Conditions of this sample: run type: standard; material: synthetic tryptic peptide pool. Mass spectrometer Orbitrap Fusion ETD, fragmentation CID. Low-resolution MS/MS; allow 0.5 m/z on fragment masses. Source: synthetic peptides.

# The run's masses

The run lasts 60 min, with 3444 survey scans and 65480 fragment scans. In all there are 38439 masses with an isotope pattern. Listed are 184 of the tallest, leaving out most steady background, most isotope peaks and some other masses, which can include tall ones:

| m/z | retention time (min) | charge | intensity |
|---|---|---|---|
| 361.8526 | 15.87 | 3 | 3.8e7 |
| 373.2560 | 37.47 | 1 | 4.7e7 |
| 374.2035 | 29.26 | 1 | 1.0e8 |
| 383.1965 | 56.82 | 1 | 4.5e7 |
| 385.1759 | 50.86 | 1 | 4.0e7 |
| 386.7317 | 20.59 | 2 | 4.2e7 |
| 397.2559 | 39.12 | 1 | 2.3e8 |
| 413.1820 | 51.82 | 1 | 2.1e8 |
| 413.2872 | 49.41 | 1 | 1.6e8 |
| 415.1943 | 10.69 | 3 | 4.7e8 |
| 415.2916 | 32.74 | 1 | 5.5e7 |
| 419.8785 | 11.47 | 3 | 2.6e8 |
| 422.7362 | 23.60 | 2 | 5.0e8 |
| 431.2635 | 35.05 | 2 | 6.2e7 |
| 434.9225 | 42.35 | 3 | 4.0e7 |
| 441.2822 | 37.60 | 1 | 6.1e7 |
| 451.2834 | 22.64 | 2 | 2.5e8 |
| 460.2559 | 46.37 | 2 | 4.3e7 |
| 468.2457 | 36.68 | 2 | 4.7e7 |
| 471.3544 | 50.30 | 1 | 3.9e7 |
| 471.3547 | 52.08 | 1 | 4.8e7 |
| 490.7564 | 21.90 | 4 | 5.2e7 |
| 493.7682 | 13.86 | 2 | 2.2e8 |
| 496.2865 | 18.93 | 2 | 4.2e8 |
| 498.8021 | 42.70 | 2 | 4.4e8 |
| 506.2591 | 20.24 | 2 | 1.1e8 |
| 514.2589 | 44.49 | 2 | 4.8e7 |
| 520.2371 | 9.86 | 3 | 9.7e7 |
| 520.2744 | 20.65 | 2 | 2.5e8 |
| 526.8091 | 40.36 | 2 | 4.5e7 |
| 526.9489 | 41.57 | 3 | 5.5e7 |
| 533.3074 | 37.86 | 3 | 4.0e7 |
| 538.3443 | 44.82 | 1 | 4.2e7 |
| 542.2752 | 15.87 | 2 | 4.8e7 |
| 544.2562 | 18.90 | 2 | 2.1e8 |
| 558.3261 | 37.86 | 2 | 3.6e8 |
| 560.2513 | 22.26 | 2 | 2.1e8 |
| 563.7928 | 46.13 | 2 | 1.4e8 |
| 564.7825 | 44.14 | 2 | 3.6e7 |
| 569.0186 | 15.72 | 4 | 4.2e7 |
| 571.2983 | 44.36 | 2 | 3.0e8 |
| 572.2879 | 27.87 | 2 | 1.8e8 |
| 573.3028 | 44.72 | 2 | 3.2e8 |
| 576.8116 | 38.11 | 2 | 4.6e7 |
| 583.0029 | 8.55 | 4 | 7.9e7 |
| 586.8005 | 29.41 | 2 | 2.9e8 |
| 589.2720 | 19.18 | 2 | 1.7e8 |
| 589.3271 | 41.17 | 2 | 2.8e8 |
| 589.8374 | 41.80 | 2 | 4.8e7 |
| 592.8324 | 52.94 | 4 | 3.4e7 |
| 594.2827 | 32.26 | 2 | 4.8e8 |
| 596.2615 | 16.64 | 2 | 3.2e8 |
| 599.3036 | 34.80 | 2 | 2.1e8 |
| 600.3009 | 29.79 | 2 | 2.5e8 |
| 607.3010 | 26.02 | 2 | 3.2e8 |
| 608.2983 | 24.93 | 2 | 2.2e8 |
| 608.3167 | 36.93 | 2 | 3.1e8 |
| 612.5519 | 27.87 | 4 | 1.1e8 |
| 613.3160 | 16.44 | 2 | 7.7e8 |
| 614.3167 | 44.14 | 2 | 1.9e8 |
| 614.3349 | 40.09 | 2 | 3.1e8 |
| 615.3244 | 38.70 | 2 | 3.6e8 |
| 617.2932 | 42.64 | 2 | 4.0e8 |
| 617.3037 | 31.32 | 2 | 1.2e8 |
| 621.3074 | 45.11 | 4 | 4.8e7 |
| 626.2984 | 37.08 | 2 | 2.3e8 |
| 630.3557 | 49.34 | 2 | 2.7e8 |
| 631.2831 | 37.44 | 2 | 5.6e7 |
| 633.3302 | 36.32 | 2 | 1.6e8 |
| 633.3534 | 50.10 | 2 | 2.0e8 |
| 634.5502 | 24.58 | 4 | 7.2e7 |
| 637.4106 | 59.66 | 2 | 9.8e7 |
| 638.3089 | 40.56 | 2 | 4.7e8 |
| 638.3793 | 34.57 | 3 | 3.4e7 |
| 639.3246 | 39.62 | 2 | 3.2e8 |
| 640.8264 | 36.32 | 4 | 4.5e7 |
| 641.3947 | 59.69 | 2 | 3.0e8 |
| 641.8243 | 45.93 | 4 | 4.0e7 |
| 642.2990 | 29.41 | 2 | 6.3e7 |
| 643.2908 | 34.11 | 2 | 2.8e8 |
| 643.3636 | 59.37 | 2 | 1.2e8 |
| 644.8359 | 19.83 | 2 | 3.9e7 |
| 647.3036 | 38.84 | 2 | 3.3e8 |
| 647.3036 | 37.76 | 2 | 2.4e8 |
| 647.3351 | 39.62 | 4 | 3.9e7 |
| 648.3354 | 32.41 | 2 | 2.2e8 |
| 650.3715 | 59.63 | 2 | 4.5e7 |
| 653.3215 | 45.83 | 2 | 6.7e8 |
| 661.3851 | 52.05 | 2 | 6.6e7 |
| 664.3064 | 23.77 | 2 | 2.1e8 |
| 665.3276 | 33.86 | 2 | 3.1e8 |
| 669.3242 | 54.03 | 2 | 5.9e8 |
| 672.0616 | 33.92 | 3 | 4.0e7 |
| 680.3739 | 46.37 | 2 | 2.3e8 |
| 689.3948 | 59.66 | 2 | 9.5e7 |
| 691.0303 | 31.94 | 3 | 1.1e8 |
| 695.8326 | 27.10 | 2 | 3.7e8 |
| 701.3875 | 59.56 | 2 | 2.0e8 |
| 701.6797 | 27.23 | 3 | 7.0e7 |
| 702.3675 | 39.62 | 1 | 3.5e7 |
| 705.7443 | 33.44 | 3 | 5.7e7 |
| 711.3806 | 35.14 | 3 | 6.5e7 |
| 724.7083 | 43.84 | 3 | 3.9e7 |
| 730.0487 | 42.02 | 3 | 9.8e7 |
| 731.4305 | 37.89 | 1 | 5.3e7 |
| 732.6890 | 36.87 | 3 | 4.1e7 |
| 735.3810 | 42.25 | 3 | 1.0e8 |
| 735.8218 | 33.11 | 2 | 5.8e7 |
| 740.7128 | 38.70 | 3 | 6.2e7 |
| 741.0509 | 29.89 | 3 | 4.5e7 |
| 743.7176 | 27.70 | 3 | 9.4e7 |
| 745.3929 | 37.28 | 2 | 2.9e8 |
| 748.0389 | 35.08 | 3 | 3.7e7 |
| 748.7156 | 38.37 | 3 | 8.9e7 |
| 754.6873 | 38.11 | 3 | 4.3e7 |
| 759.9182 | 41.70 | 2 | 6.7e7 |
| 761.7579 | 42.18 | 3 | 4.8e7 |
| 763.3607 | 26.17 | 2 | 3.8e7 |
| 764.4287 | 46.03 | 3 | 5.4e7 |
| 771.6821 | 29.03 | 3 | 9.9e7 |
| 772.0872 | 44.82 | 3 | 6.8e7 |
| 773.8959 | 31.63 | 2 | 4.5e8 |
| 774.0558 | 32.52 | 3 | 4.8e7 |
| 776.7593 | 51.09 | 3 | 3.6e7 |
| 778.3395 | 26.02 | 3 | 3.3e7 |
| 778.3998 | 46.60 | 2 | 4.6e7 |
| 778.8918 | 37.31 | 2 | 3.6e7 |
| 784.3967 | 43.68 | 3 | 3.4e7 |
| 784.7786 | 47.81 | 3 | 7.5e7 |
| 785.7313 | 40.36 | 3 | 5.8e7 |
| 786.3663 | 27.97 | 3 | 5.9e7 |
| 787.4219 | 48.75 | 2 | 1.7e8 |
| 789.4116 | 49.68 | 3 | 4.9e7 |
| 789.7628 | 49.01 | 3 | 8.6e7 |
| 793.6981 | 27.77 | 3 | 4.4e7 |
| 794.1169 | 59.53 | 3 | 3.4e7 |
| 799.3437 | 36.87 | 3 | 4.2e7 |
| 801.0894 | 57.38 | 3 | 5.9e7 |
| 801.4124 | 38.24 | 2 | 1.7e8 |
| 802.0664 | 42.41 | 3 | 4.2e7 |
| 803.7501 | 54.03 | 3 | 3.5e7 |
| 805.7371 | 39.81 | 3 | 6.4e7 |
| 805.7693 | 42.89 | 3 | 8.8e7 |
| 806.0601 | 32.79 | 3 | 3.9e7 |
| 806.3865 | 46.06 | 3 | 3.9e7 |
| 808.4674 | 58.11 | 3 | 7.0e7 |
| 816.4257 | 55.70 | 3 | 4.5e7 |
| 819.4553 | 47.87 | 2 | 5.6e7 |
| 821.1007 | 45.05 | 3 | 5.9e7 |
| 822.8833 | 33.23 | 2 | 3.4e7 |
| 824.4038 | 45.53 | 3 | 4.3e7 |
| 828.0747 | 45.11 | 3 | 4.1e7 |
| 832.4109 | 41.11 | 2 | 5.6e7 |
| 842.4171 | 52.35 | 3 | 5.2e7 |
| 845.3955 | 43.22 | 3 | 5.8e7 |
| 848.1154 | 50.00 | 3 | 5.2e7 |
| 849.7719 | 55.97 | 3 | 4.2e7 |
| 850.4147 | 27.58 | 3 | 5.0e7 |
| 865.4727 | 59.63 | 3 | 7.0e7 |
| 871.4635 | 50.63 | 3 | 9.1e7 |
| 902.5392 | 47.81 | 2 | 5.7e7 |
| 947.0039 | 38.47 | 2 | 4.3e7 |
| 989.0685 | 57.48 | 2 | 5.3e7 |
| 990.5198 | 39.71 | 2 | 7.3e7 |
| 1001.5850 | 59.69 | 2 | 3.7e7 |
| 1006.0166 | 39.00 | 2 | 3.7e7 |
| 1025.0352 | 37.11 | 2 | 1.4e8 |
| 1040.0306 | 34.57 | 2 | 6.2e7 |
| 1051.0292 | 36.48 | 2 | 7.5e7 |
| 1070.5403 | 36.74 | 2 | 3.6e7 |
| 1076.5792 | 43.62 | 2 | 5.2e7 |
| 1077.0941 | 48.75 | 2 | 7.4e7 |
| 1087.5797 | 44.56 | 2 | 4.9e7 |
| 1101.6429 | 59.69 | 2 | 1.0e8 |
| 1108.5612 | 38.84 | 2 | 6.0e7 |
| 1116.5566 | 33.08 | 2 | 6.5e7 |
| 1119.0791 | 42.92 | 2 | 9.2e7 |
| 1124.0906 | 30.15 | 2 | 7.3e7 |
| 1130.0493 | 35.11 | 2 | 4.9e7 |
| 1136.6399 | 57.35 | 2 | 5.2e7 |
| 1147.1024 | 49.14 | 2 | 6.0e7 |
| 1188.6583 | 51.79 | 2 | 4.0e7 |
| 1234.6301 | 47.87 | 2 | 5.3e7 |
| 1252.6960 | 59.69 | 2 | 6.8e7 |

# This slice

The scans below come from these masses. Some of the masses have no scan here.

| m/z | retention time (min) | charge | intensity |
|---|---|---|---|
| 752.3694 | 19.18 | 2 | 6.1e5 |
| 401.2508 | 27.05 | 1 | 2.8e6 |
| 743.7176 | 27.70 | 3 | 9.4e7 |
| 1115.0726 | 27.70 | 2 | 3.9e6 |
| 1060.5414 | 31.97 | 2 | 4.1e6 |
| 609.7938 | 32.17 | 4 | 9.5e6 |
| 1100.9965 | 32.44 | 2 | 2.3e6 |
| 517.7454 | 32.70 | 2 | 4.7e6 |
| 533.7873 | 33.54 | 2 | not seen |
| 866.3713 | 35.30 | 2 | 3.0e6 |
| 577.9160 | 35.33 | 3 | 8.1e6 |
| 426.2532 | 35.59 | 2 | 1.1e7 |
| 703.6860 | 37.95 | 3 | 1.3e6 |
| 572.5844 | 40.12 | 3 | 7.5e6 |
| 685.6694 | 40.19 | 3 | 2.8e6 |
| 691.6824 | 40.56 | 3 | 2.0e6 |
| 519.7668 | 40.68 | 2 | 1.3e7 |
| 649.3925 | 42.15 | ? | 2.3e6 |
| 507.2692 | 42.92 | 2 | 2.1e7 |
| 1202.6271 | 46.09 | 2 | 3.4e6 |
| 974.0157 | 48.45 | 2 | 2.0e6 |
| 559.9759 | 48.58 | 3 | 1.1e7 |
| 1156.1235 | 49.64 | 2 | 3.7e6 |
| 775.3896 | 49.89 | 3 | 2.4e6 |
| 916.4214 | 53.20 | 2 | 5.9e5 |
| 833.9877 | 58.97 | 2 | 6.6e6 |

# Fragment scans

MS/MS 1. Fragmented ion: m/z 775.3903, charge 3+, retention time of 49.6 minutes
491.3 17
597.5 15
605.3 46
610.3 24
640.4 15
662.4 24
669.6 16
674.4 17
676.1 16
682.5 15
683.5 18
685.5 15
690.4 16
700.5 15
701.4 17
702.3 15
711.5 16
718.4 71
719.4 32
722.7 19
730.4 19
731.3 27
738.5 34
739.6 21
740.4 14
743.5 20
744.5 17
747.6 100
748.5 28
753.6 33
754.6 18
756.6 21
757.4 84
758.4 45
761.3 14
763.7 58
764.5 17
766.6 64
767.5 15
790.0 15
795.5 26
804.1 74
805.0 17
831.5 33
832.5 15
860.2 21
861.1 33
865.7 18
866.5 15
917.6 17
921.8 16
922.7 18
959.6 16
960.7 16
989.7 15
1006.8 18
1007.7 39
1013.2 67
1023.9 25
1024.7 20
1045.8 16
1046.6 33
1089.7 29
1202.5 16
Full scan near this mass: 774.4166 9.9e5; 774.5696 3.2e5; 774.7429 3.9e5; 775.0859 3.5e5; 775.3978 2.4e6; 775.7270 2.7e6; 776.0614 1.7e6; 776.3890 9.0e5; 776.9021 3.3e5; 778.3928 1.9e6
Interpreted peaks: 491.3: y5, 605.3: y6, 674.4: b11-H2O++ or a6, 683.5: b11++, 701.4: y7-NH3, 718.4: y7, 719.4: y7 13C, 743.5: y13++, 747.6: b12++, 804.1: b13++, 831.5: y8, 832.5: y8 13C, 917.6: b15++, 959.6: y9, 989.7: b17++, 1013.2: y18++, 1202.5: b10
First choice: IWTEDGHSYIYQLLNSGLSK
How sure: near certain

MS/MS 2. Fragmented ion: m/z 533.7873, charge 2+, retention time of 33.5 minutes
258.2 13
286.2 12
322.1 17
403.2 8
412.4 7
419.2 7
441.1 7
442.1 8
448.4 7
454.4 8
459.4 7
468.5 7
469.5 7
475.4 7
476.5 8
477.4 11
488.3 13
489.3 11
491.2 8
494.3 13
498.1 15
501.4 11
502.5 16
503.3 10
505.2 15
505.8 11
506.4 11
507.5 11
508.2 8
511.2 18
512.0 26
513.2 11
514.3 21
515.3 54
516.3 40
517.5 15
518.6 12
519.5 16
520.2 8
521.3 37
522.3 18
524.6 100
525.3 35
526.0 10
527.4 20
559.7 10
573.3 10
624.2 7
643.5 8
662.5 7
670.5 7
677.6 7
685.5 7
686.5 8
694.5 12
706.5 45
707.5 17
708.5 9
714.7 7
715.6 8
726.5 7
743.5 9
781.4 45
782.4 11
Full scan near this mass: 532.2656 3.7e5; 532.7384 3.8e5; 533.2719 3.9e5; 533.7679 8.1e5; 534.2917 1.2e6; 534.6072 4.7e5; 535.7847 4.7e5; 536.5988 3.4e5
Interpreted peaks: 258.2: a2, 286.2: b2, 442.1: b4-H2O, 494.3: y5, 524.6: parent-H2O++, 573.3: b5, 694.5: y7, 743.5: b7, 781.4: y8, 782.4: y8 13C
First choice: WVSSLAVHPA
How sure: very likely

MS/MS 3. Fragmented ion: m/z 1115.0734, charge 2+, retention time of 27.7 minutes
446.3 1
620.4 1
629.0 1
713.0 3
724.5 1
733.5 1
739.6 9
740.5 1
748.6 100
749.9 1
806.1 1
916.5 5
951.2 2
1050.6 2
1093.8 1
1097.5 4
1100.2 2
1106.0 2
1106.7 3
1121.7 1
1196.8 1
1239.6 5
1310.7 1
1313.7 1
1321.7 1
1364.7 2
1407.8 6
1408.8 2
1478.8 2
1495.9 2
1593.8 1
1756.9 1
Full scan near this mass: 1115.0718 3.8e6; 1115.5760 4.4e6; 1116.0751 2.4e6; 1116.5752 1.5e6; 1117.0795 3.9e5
Interpreted peaks: 446.3: y4, 713.0: y14++, 739.6: y15-H2O++, 748.6: y15++, 916.5: y9, 1106.0: parent-H2O++, 1239.6: y12-NH3, 1313.7: b13, 1407.8: y14-NH3, 1408.8: y14-NH3 13C, 1478.8: y15-NH3
First choice: GAQQAYDAPAPSRGSVQVALSR
How sure: very likely

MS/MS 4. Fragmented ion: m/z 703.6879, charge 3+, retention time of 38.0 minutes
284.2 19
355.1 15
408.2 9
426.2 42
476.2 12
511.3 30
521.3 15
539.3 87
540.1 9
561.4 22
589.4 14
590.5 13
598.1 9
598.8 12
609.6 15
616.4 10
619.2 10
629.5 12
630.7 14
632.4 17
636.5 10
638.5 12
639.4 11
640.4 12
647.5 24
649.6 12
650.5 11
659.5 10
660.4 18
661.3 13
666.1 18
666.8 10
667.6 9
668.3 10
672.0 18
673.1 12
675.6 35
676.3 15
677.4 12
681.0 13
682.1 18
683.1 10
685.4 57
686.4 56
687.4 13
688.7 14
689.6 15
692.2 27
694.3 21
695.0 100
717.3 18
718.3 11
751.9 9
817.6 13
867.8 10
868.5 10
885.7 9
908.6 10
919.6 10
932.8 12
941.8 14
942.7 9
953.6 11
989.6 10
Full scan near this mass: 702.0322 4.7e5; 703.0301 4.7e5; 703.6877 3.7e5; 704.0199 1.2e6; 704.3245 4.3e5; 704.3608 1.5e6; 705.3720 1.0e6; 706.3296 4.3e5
Interpreted peaks: -
First choice: no peptide assigned

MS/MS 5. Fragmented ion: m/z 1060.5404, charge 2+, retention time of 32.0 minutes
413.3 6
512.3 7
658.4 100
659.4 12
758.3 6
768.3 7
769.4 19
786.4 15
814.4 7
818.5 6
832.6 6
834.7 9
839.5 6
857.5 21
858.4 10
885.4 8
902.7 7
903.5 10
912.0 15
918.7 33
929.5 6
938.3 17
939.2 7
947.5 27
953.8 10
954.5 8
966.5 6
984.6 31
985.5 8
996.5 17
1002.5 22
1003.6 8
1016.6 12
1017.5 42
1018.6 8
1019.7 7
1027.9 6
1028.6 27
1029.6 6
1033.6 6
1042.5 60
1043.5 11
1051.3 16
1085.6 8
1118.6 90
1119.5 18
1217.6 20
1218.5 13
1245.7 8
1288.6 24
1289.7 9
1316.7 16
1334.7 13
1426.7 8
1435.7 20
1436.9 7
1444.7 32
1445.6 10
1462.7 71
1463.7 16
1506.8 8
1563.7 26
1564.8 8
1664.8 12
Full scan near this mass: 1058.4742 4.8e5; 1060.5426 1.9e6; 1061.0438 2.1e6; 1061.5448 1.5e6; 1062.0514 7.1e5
Interpreted peaks: -
First choice: none found

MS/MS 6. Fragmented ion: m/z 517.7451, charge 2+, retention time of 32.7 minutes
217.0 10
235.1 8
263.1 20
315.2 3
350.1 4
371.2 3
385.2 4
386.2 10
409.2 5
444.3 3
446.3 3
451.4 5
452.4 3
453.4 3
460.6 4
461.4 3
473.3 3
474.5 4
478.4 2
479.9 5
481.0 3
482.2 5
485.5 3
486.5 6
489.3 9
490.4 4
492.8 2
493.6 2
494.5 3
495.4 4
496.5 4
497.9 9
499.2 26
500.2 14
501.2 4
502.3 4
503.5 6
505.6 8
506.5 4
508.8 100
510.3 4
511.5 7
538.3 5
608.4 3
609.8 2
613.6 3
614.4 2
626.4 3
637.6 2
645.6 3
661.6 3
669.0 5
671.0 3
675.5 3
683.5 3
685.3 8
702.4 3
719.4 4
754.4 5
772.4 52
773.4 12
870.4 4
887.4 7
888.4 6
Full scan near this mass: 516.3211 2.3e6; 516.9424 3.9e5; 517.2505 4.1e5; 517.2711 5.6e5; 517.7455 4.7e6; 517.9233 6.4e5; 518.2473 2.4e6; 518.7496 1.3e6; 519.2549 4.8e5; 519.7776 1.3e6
Interpreted peaks: 235.1: a2, 263.1: b2, 350.1: b3, 409.2: y3, 508.8: parent-H2O++, 538.3: y4, 626.4: b5, 685.3: y5, 754.4: y6-H2O, 772.4: y6, 773.4: y6 13C, 887.4: y7
First choice: FDSFEYVK
How sure: near certain

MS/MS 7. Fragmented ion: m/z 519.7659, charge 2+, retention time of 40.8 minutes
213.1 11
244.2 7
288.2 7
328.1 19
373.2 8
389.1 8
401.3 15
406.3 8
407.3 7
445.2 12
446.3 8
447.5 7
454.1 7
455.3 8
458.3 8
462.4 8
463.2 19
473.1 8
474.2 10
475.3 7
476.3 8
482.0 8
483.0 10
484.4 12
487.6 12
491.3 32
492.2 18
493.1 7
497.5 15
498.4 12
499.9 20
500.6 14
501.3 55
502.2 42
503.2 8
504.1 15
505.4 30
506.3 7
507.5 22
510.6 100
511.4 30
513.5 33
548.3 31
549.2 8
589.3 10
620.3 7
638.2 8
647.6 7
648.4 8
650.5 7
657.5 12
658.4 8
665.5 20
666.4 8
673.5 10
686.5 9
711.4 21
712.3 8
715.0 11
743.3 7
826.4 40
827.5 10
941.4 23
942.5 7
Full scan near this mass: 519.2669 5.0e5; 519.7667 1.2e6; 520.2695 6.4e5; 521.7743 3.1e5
Interpreted peaks: 213.1: b2, 288.2: y2, 328.1: b3, 401.3: y3, 473.1: b4-H2O, 491.3: b4, 510.6: parent-H2O++, 548.3: y4, 549.2: y4 13C, 620.3: b5-H2O, 638.2: b5, 711.4: y5, 712.3: y5 13C, 826.4: y6, 827.5: y6 13C, 941.4: y7, 942.5: y7 13C
First choice: PDDYFLLR
How sure: near certain

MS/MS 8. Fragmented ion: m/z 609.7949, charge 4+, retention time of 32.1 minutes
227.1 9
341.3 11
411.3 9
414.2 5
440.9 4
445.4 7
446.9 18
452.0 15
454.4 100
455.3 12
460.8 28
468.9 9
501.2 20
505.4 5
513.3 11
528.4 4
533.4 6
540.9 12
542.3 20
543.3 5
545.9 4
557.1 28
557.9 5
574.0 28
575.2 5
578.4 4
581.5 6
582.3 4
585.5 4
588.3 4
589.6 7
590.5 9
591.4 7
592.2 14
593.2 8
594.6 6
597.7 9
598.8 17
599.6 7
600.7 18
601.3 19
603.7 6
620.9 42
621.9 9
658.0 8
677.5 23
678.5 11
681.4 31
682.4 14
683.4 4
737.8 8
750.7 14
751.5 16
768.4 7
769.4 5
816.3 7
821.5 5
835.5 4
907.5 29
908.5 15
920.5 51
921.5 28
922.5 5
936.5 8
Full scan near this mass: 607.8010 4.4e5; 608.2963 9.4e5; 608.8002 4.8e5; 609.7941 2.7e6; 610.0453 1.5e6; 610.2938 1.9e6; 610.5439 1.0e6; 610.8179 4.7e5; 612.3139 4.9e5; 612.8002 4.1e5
Interpreted peaks: 227.1: b2, 440.9: y7++, 452.0: y11+++, 468.9: b9++, 501.2: y12+++, 505.4: y8++, 540.9: y9++, 542.3: b10++, 557.1: y14+++, 598.8: b11++, 620.9: y10++, 677.5: y11++, 768.4: b7, 769.4: b7 13C, 936.5: b9
First choice: LLTHSSEPAFLC[Carbamidomethyl]AEC[Carbamidomethyl]GRGFQR
How sure: near certain

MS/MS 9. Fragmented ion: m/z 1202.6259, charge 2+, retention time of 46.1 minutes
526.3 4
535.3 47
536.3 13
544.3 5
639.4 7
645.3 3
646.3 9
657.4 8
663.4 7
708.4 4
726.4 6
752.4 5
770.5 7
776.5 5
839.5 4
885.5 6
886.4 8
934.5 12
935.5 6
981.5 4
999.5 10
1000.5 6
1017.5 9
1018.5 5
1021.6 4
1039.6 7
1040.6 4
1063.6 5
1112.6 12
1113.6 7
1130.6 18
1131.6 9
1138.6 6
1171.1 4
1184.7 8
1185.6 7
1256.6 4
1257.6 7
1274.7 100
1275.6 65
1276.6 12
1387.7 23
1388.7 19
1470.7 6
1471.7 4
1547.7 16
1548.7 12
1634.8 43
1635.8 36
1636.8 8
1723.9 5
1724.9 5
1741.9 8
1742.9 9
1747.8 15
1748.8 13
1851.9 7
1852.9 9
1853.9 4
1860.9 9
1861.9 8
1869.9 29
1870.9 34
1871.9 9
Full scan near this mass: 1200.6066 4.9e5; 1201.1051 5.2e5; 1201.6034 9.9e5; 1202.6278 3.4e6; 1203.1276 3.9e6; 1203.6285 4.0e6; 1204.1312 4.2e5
Interpreted peaks: 526.3: b5-H2O, 535.3: y4, 536.3: y4 13C, 544.3: b5, 639.4: b6-H2O, 645.3: y5-H2O, 646.3: y5-NH3, 657.4: b6, 663.4: y5, 752.4: b7-H2O, 770.5: b7, 776.5: y6, 839.5: b8-H2O, 934.5: y8, 935.5: y8 13C, 999.5: b9-H2O, 1000.5: b9-H2O 13C, 1017.5: b9, 1018.5: b9 13C, 1063.6: y9, 1112.6: b10-H2O, 1130.6: b10, 1131.6: b10 13C, 1256.6: y11-H2O, 1257.6: y11-NH3, 1274.7: y11, 1275.6: y11 13C, 1387.7: y12, 1388.7: y12 13C, 1470.7: b13, 1471.7: b13 13C, 1547.7: y13, 1548.7: y13 13C, 1634.8: y14, 1635.8: y14 13C, 1723.9: b16-H2O, 1741.9: b16, 1742.9: b16 13C, 1747.8: y15, 1748.8: y15 13C, 1851.9: b17-H2O, 1852.9: b17-NH3, 1853.9: b17-NH3 13C, 1860.9: y16, 1861.9: y16 13C, 1869.9: b17, 1870.9: b17 13C
First choice: IDTTIIISC[Carbamidomethyl]LPNEGTLQPYQK
How sure: near certain

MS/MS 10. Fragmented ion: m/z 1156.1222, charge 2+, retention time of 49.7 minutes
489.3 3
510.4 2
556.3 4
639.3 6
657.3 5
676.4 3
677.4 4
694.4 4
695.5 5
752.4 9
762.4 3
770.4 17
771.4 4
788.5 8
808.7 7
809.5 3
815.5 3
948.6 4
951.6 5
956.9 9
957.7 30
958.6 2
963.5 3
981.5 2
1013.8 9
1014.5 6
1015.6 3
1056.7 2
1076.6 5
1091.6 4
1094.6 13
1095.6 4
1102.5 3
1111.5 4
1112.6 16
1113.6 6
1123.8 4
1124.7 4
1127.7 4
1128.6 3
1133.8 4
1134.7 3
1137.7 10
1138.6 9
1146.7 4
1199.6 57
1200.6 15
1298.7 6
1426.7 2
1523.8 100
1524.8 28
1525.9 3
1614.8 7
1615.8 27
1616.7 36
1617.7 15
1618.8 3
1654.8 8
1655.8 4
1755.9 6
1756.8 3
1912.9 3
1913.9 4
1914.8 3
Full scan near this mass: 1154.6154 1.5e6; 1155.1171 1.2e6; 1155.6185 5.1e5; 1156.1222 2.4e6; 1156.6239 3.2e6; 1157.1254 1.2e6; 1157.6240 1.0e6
Interpreted peaks: 489.3: y4, 815.5: y7, 1013.8: b9, 1094.6: b10-H2O, 1102.5: y10, 1112.6: b10, 1113.6: b10 13C, 1199.6: y11, 1200.6: y11 13C, 1298.7: y12
First choice: LETLTMPQVVPSSLNLVENAR
How sure: very likely

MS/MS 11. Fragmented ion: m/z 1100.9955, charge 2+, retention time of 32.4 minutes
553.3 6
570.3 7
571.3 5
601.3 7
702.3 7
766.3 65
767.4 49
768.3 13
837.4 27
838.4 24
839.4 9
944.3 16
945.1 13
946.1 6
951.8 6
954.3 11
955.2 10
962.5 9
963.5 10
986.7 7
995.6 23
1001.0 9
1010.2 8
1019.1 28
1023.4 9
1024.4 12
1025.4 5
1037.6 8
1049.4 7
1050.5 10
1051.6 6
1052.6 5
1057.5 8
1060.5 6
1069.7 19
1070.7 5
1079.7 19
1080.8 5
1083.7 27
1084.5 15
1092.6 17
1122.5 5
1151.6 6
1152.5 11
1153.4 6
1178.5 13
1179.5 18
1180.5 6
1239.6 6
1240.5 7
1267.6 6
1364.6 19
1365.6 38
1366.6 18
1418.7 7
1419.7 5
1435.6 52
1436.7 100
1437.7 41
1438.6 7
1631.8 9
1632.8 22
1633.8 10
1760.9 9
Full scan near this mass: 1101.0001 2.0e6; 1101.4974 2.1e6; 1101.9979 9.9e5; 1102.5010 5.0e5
Interpreted peaks: 553.3: y4-NH3, 570.3: y4, 766.3: y6, 837.4: y7, 944.3: b9-H2O or y17++, 962.5: b9, 1023.4: y9, 1049.4: b10, 1057.5: y19++, 1152.5: y10, 1153.4: y10 13C, 1178.5: b11, 1239.6: y11, 1364.6: b13, 1418.7: b14-NH3, 1419.7: b14-NH3 13C, 1435.6: b14, 1631.8: b16
First choice: SNLPVHQDASEGEAPVQM[Oxidation]EF
How sure: very likely

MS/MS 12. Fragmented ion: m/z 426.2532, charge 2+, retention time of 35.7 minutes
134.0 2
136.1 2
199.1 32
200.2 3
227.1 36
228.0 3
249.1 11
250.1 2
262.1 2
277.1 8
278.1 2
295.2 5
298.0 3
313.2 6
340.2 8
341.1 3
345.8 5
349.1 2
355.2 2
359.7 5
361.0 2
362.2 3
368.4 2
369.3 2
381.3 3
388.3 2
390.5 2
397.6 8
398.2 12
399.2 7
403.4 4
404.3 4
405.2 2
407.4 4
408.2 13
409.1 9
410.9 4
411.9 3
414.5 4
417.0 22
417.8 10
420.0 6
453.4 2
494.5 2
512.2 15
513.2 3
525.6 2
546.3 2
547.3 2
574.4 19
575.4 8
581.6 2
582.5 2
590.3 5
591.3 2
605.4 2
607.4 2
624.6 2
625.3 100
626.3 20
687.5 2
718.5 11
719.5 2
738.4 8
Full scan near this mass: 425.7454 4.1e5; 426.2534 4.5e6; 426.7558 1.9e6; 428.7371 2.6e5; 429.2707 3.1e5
Interpreted peaks: 134.0: y1, 199.1: a2, 227.1: b2, 262.1: y3, 340.2: b3, 417.0: parent-H2O++, 453.4: b4, 512.2: y5, 513.2: y5 13C, 590.3: b5, 591.3: b5 13C, 625.3: y6, 626.3: y6 13C, 718.5: b7, 719.5: b7 13C, 738.4: y7
First choice: LLLLHGAD
How sure: near certain

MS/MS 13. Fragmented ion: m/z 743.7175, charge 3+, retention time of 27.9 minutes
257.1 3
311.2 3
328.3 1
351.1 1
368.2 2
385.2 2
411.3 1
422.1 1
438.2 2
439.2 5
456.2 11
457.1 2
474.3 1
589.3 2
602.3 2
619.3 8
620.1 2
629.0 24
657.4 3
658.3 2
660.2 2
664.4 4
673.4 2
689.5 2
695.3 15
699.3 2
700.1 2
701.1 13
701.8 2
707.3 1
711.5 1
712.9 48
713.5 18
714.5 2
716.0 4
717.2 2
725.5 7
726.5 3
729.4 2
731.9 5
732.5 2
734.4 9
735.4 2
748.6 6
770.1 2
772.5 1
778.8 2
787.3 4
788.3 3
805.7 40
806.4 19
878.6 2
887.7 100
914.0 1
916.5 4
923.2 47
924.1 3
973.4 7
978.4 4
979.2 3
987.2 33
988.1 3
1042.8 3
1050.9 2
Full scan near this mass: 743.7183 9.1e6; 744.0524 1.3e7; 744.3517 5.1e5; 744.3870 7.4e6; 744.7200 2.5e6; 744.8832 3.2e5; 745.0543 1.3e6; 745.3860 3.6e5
The same neutral mass as scan 3, in a different charge state and at about the same time. The peaks in common include scan 3's y9, y14++ and y15++.
Interpreted peaks: 257.1: b3, 385.2: b4, 439.2: b5-NH3, 456.2: b5, 457.1: b5 13C, 602.3: b6-NH3, 619.3: b6, 620.1: b6 13C, 629.0: y12++, 657.4: b13++, 664.4: y13++, 673.4: y6, 701.1: y20+++, 712.9: y14++, 734.4: b7, 735.4: b7 13C, 748.6: y15++, 787.3: b8-H2O, 805.7: y16++, 887.7: y17++, 916.5: y9, 923.2: y18++, 973.4: b10, 987.2: y19++
First choice: GAQQAYDAPAPSRGSVQVALSR
How sure: near certain

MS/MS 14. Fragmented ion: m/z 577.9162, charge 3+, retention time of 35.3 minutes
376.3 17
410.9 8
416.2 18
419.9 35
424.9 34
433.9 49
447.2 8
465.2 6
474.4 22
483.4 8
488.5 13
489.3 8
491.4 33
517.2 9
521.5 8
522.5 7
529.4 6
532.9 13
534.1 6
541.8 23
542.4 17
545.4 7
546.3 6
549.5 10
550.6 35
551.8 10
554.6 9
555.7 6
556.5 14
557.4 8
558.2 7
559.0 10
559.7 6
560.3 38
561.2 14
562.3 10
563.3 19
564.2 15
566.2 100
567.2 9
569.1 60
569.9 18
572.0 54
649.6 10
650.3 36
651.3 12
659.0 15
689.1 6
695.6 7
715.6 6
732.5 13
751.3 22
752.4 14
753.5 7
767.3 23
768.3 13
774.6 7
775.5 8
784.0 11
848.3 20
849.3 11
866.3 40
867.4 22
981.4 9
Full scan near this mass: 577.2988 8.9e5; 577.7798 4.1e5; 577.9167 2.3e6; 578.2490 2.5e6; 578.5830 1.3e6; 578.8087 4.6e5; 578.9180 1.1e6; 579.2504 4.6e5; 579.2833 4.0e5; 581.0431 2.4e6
Interpreted peaks: 376.3: y6++, 416.2: y3, 424.9: b7-H2O++ or y7-H2O++, 433.9: y7++ or b7++, 474.4: y8-H2O++, 483.4: y8++, 491.4: b8++, 532.9: b9-H2O++, 541.8: b9++, 563.3: y4, 572.0: parent-H2O+++, 650.3: y5, 651.3: y5 13C, 659.0: b11++, 751.3: y6, 752.4: y6 13C, 767.3: b6, 768.3: b6 13C, 784.0: b13++, 848.3: b7-H2O or y7-H2O, 866.3: y7 or b7, 981.4: b8
First choice: SYHYSEVDTSM[Oxidation]LHF
How sure: near certain

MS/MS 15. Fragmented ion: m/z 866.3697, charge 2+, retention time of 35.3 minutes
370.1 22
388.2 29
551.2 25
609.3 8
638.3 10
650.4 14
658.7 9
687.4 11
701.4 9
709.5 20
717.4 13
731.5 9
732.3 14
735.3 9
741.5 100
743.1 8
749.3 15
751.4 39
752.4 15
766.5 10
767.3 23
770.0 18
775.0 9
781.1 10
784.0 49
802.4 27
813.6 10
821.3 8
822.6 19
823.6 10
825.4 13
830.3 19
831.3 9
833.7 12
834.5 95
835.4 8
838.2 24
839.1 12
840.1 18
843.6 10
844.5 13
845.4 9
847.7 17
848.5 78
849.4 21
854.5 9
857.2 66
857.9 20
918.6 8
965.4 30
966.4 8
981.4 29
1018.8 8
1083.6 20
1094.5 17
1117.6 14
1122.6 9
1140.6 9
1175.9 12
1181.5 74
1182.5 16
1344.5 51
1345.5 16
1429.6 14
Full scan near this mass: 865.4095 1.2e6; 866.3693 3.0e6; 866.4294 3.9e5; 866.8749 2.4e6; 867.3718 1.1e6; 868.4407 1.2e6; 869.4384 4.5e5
The same neutral mass as scan 14, in a different charge state and at about the same time. Recurring here: scan 14's b6, b8, b13++, y5 and y6.
Interpreted peaks: 370.1: b3-H2O, 388.2: b3, 551.2: b4, 638.3: b5, 650.4: y5, 741.5: y12++, 749.3: b6-H2O, 751.4: y6, 752.4: y6 13C, 767.3: b6, 784.0: b13++, 848.5: b7-H2O, 849.4: b7-H2O 13C, 857.2: parent-H2O++, 965.4: y8, 966.4: y8 13C, 981.4: b8, 1094.5: y9, 1181.5: y10, 1182.5: y10 13C, 1344.5: y11, 1345.5: y11 13C, 1429.6: b12
First choice: SYHYSEVDTSM[Oxidation]LHF
How sure: near certain

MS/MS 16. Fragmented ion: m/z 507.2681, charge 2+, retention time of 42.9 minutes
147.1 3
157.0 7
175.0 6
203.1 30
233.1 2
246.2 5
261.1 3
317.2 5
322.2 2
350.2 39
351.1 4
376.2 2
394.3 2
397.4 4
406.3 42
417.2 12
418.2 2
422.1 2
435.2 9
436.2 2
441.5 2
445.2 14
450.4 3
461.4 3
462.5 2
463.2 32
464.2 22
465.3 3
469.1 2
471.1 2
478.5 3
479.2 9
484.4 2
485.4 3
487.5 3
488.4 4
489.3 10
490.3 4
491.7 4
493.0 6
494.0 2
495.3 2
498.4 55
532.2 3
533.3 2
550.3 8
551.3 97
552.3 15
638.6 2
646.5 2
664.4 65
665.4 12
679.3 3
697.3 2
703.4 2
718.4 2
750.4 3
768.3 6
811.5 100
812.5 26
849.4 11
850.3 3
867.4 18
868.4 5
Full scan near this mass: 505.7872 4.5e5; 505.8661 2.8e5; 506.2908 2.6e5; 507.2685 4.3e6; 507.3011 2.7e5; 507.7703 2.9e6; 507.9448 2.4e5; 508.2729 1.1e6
Interpreted peaks: 147.1: y1, 203.1: y4++, 246.2: y2, 317.2: y3, 322.2: a3, 350.2: b3, 351.1: b3 13C, 435.2: a4, 445.2: b4-H2O, 463.2: b4, 498.4: parent-H2O++, 551.3: y5, 552.3: y5 13C, 664.4: y6, 665.4: y6 13C, 679.3: b6-H2O, 697.3: b6, 750.4: b7-H2O, 768.3: b7, 849.4: b8-H2O, 850.3: b8-H2O 13C, 867.4: b8, 868.4: b8 13C
First choice: FDSLFSAVK
How sure: near certain

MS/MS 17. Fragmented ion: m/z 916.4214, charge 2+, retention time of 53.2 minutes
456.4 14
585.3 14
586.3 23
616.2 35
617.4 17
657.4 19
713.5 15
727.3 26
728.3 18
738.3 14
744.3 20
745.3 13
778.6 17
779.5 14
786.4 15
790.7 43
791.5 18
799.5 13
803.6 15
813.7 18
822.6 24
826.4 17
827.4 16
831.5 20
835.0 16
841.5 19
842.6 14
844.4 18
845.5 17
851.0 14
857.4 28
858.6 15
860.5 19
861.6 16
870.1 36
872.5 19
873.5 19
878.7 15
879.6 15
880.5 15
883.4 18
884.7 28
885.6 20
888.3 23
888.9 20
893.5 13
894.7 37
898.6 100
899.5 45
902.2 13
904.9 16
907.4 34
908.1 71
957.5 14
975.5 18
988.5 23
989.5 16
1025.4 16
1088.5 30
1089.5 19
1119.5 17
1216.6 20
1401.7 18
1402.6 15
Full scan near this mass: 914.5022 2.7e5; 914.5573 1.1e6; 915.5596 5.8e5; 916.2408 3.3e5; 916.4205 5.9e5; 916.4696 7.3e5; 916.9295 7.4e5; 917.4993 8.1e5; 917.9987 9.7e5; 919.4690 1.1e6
Interpreted peaks: 616.2: y5, 617.4: y5 13C, 713.5: b6, 727.3: y6-NH3, 744.3: y6, 826.4: b7-H2O, 844.4: b7, 857.4: y7, 858.6: y7 13C, 907.4: parent-H2O++, 957.5: b8-H2O, 975.5: b8, 988.5: y8, 989.5: y8 13C, 1088.5: b9, 1089.5: b9 13C, 1119.5: y9, 1216.6: b10, 1401.7: b12, 1402.6: b12 13C
First choice: EDLLELMMLQNAQM[Oxidation]H
How sure: near certain

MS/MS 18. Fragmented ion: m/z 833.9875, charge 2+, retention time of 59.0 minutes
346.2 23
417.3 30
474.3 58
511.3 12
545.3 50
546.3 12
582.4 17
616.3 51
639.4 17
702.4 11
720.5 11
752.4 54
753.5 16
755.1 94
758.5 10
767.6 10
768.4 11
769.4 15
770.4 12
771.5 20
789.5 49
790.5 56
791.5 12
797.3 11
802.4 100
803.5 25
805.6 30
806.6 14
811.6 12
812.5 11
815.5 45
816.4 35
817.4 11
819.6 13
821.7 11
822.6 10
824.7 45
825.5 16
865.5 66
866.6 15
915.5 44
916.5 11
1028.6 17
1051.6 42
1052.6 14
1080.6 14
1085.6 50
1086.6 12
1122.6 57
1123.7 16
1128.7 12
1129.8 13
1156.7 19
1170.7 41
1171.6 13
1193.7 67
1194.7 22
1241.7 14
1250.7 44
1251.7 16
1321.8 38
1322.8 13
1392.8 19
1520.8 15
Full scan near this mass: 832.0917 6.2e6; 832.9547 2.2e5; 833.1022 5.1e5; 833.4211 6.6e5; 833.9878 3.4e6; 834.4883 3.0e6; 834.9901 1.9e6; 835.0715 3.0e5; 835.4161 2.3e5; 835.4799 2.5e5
Interpreted peaks: 346.2: y3, 417.3: y4, 474.3: y5, 511.3: b6, 545.3: y6, 546.3: y6 13C, 582.4: b7, 616.3: y7, 639.4: b8, 752.4: b9, 753.5: b9 13C, 802.4: y8, 803.5: y8 13C, 824.7: parent-H2O++, 865.5: b10, 866.6: b10 13C, 915.5: y9, 916.5: y9 13C, 1028.6: y10, 1051.6: b11, 1052.6: b11 13C, 1085.6: y11, 1086.6: y11 13C, 1122.6: b12, 1123.7: b12 13C, 1156.7: y12, 1193.7: b13, 1194.7: b13 13C, 1250.7: b14, 1251.7: b14 13C, 1321.8: b15, 1322.8: b15 13C, 1392.8: b16, 1520.8: b17
First choice: ALAAALAGILWAAGAAQK
How sure: near certain

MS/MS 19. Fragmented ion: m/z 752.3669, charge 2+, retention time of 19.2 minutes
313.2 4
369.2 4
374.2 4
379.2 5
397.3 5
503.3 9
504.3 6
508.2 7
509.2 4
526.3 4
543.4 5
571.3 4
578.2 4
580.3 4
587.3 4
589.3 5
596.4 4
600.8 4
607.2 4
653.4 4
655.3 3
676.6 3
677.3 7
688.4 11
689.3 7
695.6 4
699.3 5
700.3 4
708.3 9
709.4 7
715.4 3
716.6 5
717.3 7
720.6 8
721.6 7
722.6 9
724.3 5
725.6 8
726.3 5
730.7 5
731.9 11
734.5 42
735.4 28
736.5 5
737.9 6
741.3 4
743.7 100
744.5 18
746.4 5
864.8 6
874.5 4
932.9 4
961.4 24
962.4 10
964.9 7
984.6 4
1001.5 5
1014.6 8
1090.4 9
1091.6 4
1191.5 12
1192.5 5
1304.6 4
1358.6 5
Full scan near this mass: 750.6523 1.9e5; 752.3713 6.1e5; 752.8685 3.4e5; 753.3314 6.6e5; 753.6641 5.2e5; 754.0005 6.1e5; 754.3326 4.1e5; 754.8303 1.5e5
Interpreted peaks: 313.2: b3, 374.2: y3, 397.3: b4-NH3, 503.3: y4, 526.3: b5-NH3, 543.4: b5, 596.4: y10++, 688.4: y12++, 741.3: b7-NH3, 743.7: parent-H2O++, 746.4: y6, 874.5: y7, 961.4: y8, 962.4: y8 13C, 1001.5: b9, 1090.4: y9, 1091.6: y9 13C, 1191.5: y10, 1192.5: y10 13C, 1304.6: y11, 1358.6: y12-NH3
First choice: QALTESQNEELNK
How sure: near certain

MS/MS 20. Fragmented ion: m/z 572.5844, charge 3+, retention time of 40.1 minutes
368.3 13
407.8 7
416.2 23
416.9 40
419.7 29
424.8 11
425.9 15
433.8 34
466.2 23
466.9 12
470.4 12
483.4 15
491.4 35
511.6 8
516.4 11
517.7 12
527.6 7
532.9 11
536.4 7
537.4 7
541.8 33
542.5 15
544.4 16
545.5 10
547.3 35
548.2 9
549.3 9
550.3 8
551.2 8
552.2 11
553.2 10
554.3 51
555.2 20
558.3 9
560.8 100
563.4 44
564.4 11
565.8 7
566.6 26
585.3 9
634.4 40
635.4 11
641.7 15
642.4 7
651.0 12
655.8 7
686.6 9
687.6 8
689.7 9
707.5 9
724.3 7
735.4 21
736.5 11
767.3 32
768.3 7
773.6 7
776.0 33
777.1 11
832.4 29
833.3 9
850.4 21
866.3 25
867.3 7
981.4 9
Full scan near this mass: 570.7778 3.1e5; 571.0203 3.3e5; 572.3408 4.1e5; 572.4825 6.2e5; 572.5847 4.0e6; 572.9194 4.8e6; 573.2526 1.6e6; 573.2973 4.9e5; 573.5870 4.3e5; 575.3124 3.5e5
Relative to scan 15, this peptide measures about 15.99 Da lighter. The peaks in common include that scan's b4, b6 and b8. Shifted by that mass, divided by the ion's charge: scan 15's b13++ to 776.0, y5 to 634.4, y6 to 735.4.
Interpreted peaks: 368.3: y6++, 416.2: y3, 425.9: y7++, 433.8: b7++, 491.4: b8++, 532.9: b9-H2O++, 541.8: b9++, 547.3: y4, 548.2: y4 13C, 551.2: b4, 566.6: parent-H2O+++, 585.3: b10++, 634.4: y5, 635.4: y5 13C, 641.7: b11-H2O++, 651.0: b11++, 655.8: y11-H2O++, 707.5: b12++, 724.3: y12-H2O++, 735.4: y6, 736.5: y6 13C, 767.3: b6, 768.3: b6 13C, 776.0: b13++, 850.4: y7, 866.3: b7, 867.3: b7 13C, 981.4: b8
First choice: SYHYSEVDTSMLHF
How sure: near certain

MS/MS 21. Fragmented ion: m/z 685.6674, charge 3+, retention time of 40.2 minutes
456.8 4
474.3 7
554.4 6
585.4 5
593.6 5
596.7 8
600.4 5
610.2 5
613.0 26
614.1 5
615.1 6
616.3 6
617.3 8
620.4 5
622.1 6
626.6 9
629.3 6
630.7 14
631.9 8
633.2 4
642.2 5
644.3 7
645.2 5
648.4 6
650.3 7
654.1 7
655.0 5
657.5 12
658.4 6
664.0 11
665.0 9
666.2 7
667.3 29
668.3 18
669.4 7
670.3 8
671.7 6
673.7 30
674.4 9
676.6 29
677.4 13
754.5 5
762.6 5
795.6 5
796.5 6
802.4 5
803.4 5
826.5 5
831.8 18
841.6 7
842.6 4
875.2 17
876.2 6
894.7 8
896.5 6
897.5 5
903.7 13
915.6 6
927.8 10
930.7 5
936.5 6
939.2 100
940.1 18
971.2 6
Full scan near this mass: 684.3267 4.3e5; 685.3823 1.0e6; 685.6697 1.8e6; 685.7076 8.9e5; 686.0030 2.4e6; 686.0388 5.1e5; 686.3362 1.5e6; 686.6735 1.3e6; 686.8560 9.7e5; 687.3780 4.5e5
Interpreted peaks: 626.6: b19+++, 630.7: b12++, 831.8: b16++, 875.2: b17++, 894.7: b18-H2O++, 903.7: b18++, 939.2: b19++
First choice: AVYAVAHGLHQLLGC[Carbamidomethyl]ASGAC[Carbamidomethyl]
How sure: long shot

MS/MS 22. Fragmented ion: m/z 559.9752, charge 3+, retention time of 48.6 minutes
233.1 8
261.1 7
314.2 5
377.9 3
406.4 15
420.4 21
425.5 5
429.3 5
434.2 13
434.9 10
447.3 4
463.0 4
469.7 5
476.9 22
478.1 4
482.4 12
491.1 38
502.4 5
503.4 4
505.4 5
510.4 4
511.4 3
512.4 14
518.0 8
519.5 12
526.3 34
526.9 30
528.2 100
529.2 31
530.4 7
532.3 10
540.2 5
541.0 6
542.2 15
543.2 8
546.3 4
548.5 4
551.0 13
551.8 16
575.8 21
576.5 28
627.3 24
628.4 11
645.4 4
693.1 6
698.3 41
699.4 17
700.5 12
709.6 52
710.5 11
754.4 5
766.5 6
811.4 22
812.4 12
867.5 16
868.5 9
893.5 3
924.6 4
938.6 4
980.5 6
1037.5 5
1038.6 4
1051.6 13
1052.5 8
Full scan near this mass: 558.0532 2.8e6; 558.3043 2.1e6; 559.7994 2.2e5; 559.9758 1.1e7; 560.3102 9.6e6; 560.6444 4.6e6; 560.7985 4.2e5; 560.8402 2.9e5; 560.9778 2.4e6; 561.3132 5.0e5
Interpreted peaks: 233.1: a2, 261.1: b2, 314.2: y6++, 377.9: b6++, 406.4: y8++, 434.2: b7++, 463.0: y9++, 491.1: b8++, 519.5: y10++, 526.3: b9++, 528.2: y5, 529.2: y5 13C, 575.8: b10++, 627.3: y6, 628.4: y6 13C, 693.1: b12++, 698.3: y7, 699.4: y7 13C, 709.6: y13++, 754.4: b6, 811.4: y8, 812.4: y8 13C, 867.5: b7, 868.5: b7 13C, 924.6: y9, 980.5: b8, 1037.5: y10, 1038.6: y10 13C, 1051.6: b9, 1052.5: b9 13C
First choice: FLENHLLLAVPHFGA
How sure: near certain

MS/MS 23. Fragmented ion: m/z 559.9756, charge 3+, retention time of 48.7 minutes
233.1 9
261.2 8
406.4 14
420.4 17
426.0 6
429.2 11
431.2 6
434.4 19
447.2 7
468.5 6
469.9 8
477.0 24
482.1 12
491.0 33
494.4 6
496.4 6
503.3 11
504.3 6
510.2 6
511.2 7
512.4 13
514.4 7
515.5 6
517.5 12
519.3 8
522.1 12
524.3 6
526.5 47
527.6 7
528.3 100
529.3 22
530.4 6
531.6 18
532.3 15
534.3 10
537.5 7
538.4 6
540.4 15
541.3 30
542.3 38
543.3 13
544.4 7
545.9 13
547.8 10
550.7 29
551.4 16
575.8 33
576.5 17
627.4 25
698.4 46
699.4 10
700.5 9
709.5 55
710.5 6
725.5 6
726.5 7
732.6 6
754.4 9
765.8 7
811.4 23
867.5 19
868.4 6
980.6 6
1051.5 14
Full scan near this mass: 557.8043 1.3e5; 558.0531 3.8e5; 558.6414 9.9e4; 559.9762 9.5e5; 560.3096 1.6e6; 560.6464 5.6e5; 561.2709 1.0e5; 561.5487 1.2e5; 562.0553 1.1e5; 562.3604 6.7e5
The same precursor as scan 22 and at about the same time. Recurring here: that scan's b10++, y5, y6, y7, y8, y8++, y10++ and y13++.
Interpreted peaks: 233.1: a2, 261.2: b2, 406.4: y8++, 431.2: y4, 434.4: b7++, 491.0: b8++, 510.2: y5-H2O, 517.5: b9-H2O++, 519.3: y10++, 526.5: b9++, 528.3: y5, 529.3: y5 13C, 575.8: b10++, 627.4: y6, 698.4: y7, 699.4: y7 13C, 709.5: y13++, 754.4: b6, 811.4: y8, 867.5: b7, 868.4: b7 13C, 980.6: b8, 1051.5: b9
First choice: FLENHLLLAVPHFGA
How sure: near certain

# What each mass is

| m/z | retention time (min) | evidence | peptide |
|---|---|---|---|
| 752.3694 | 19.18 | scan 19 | QALTESQNEELNK |
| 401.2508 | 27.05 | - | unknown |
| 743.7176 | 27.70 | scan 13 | GAQQAYDAPAPSRGSVQVALSR |
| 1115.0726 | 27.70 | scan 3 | GAQQAYDAPAPSRGSVQVALSR |
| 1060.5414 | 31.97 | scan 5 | unknown |
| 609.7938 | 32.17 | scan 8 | LLTHSSEPAFLC[Carbamidomethyl]AEC[Carbamidomethyl]GRGFQR |
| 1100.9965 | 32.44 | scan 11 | SNLPVHQDASEGEAPVQM[Oxidation]EF |
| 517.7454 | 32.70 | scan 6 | FDSFEYVK |
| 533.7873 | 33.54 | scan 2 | WVSSLAVHPA |
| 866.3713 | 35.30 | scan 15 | SYHYSEVDTSM[Oxidation]LHF |
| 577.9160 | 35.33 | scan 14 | SYHYSEVDTSM[Oxidation]LHF |
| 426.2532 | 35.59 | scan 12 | LLLLHGAD |
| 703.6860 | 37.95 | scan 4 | unknown |
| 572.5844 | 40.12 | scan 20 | SYHYSEVDTSMLHF |
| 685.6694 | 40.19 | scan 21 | AVYAVAHGLHQLLGC[Carbamidomethyl]ASGAC[Carbamidomethyl] (only a guess) |
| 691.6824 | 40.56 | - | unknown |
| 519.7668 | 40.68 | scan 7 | PDDYFLLR |
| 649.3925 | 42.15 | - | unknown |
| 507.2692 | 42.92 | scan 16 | FDSLFSAVK |
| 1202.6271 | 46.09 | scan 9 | IDTTIIISC[Carbamidomethyl]LPNEGTLQPYQK |
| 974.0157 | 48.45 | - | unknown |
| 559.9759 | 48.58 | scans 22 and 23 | FLENHLLLAVPHFGA |
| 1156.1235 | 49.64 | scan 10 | LETLTMPQVVPSSLNLVENAR |
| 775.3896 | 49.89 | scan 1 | IWTEDGHSYIYQLLNSGLSK |
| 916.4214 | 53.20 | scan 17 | EDLLELMMLQNAQM[Oxidation]H |
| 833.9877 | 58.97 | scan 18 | ALAAALAGILWAAGAAQK |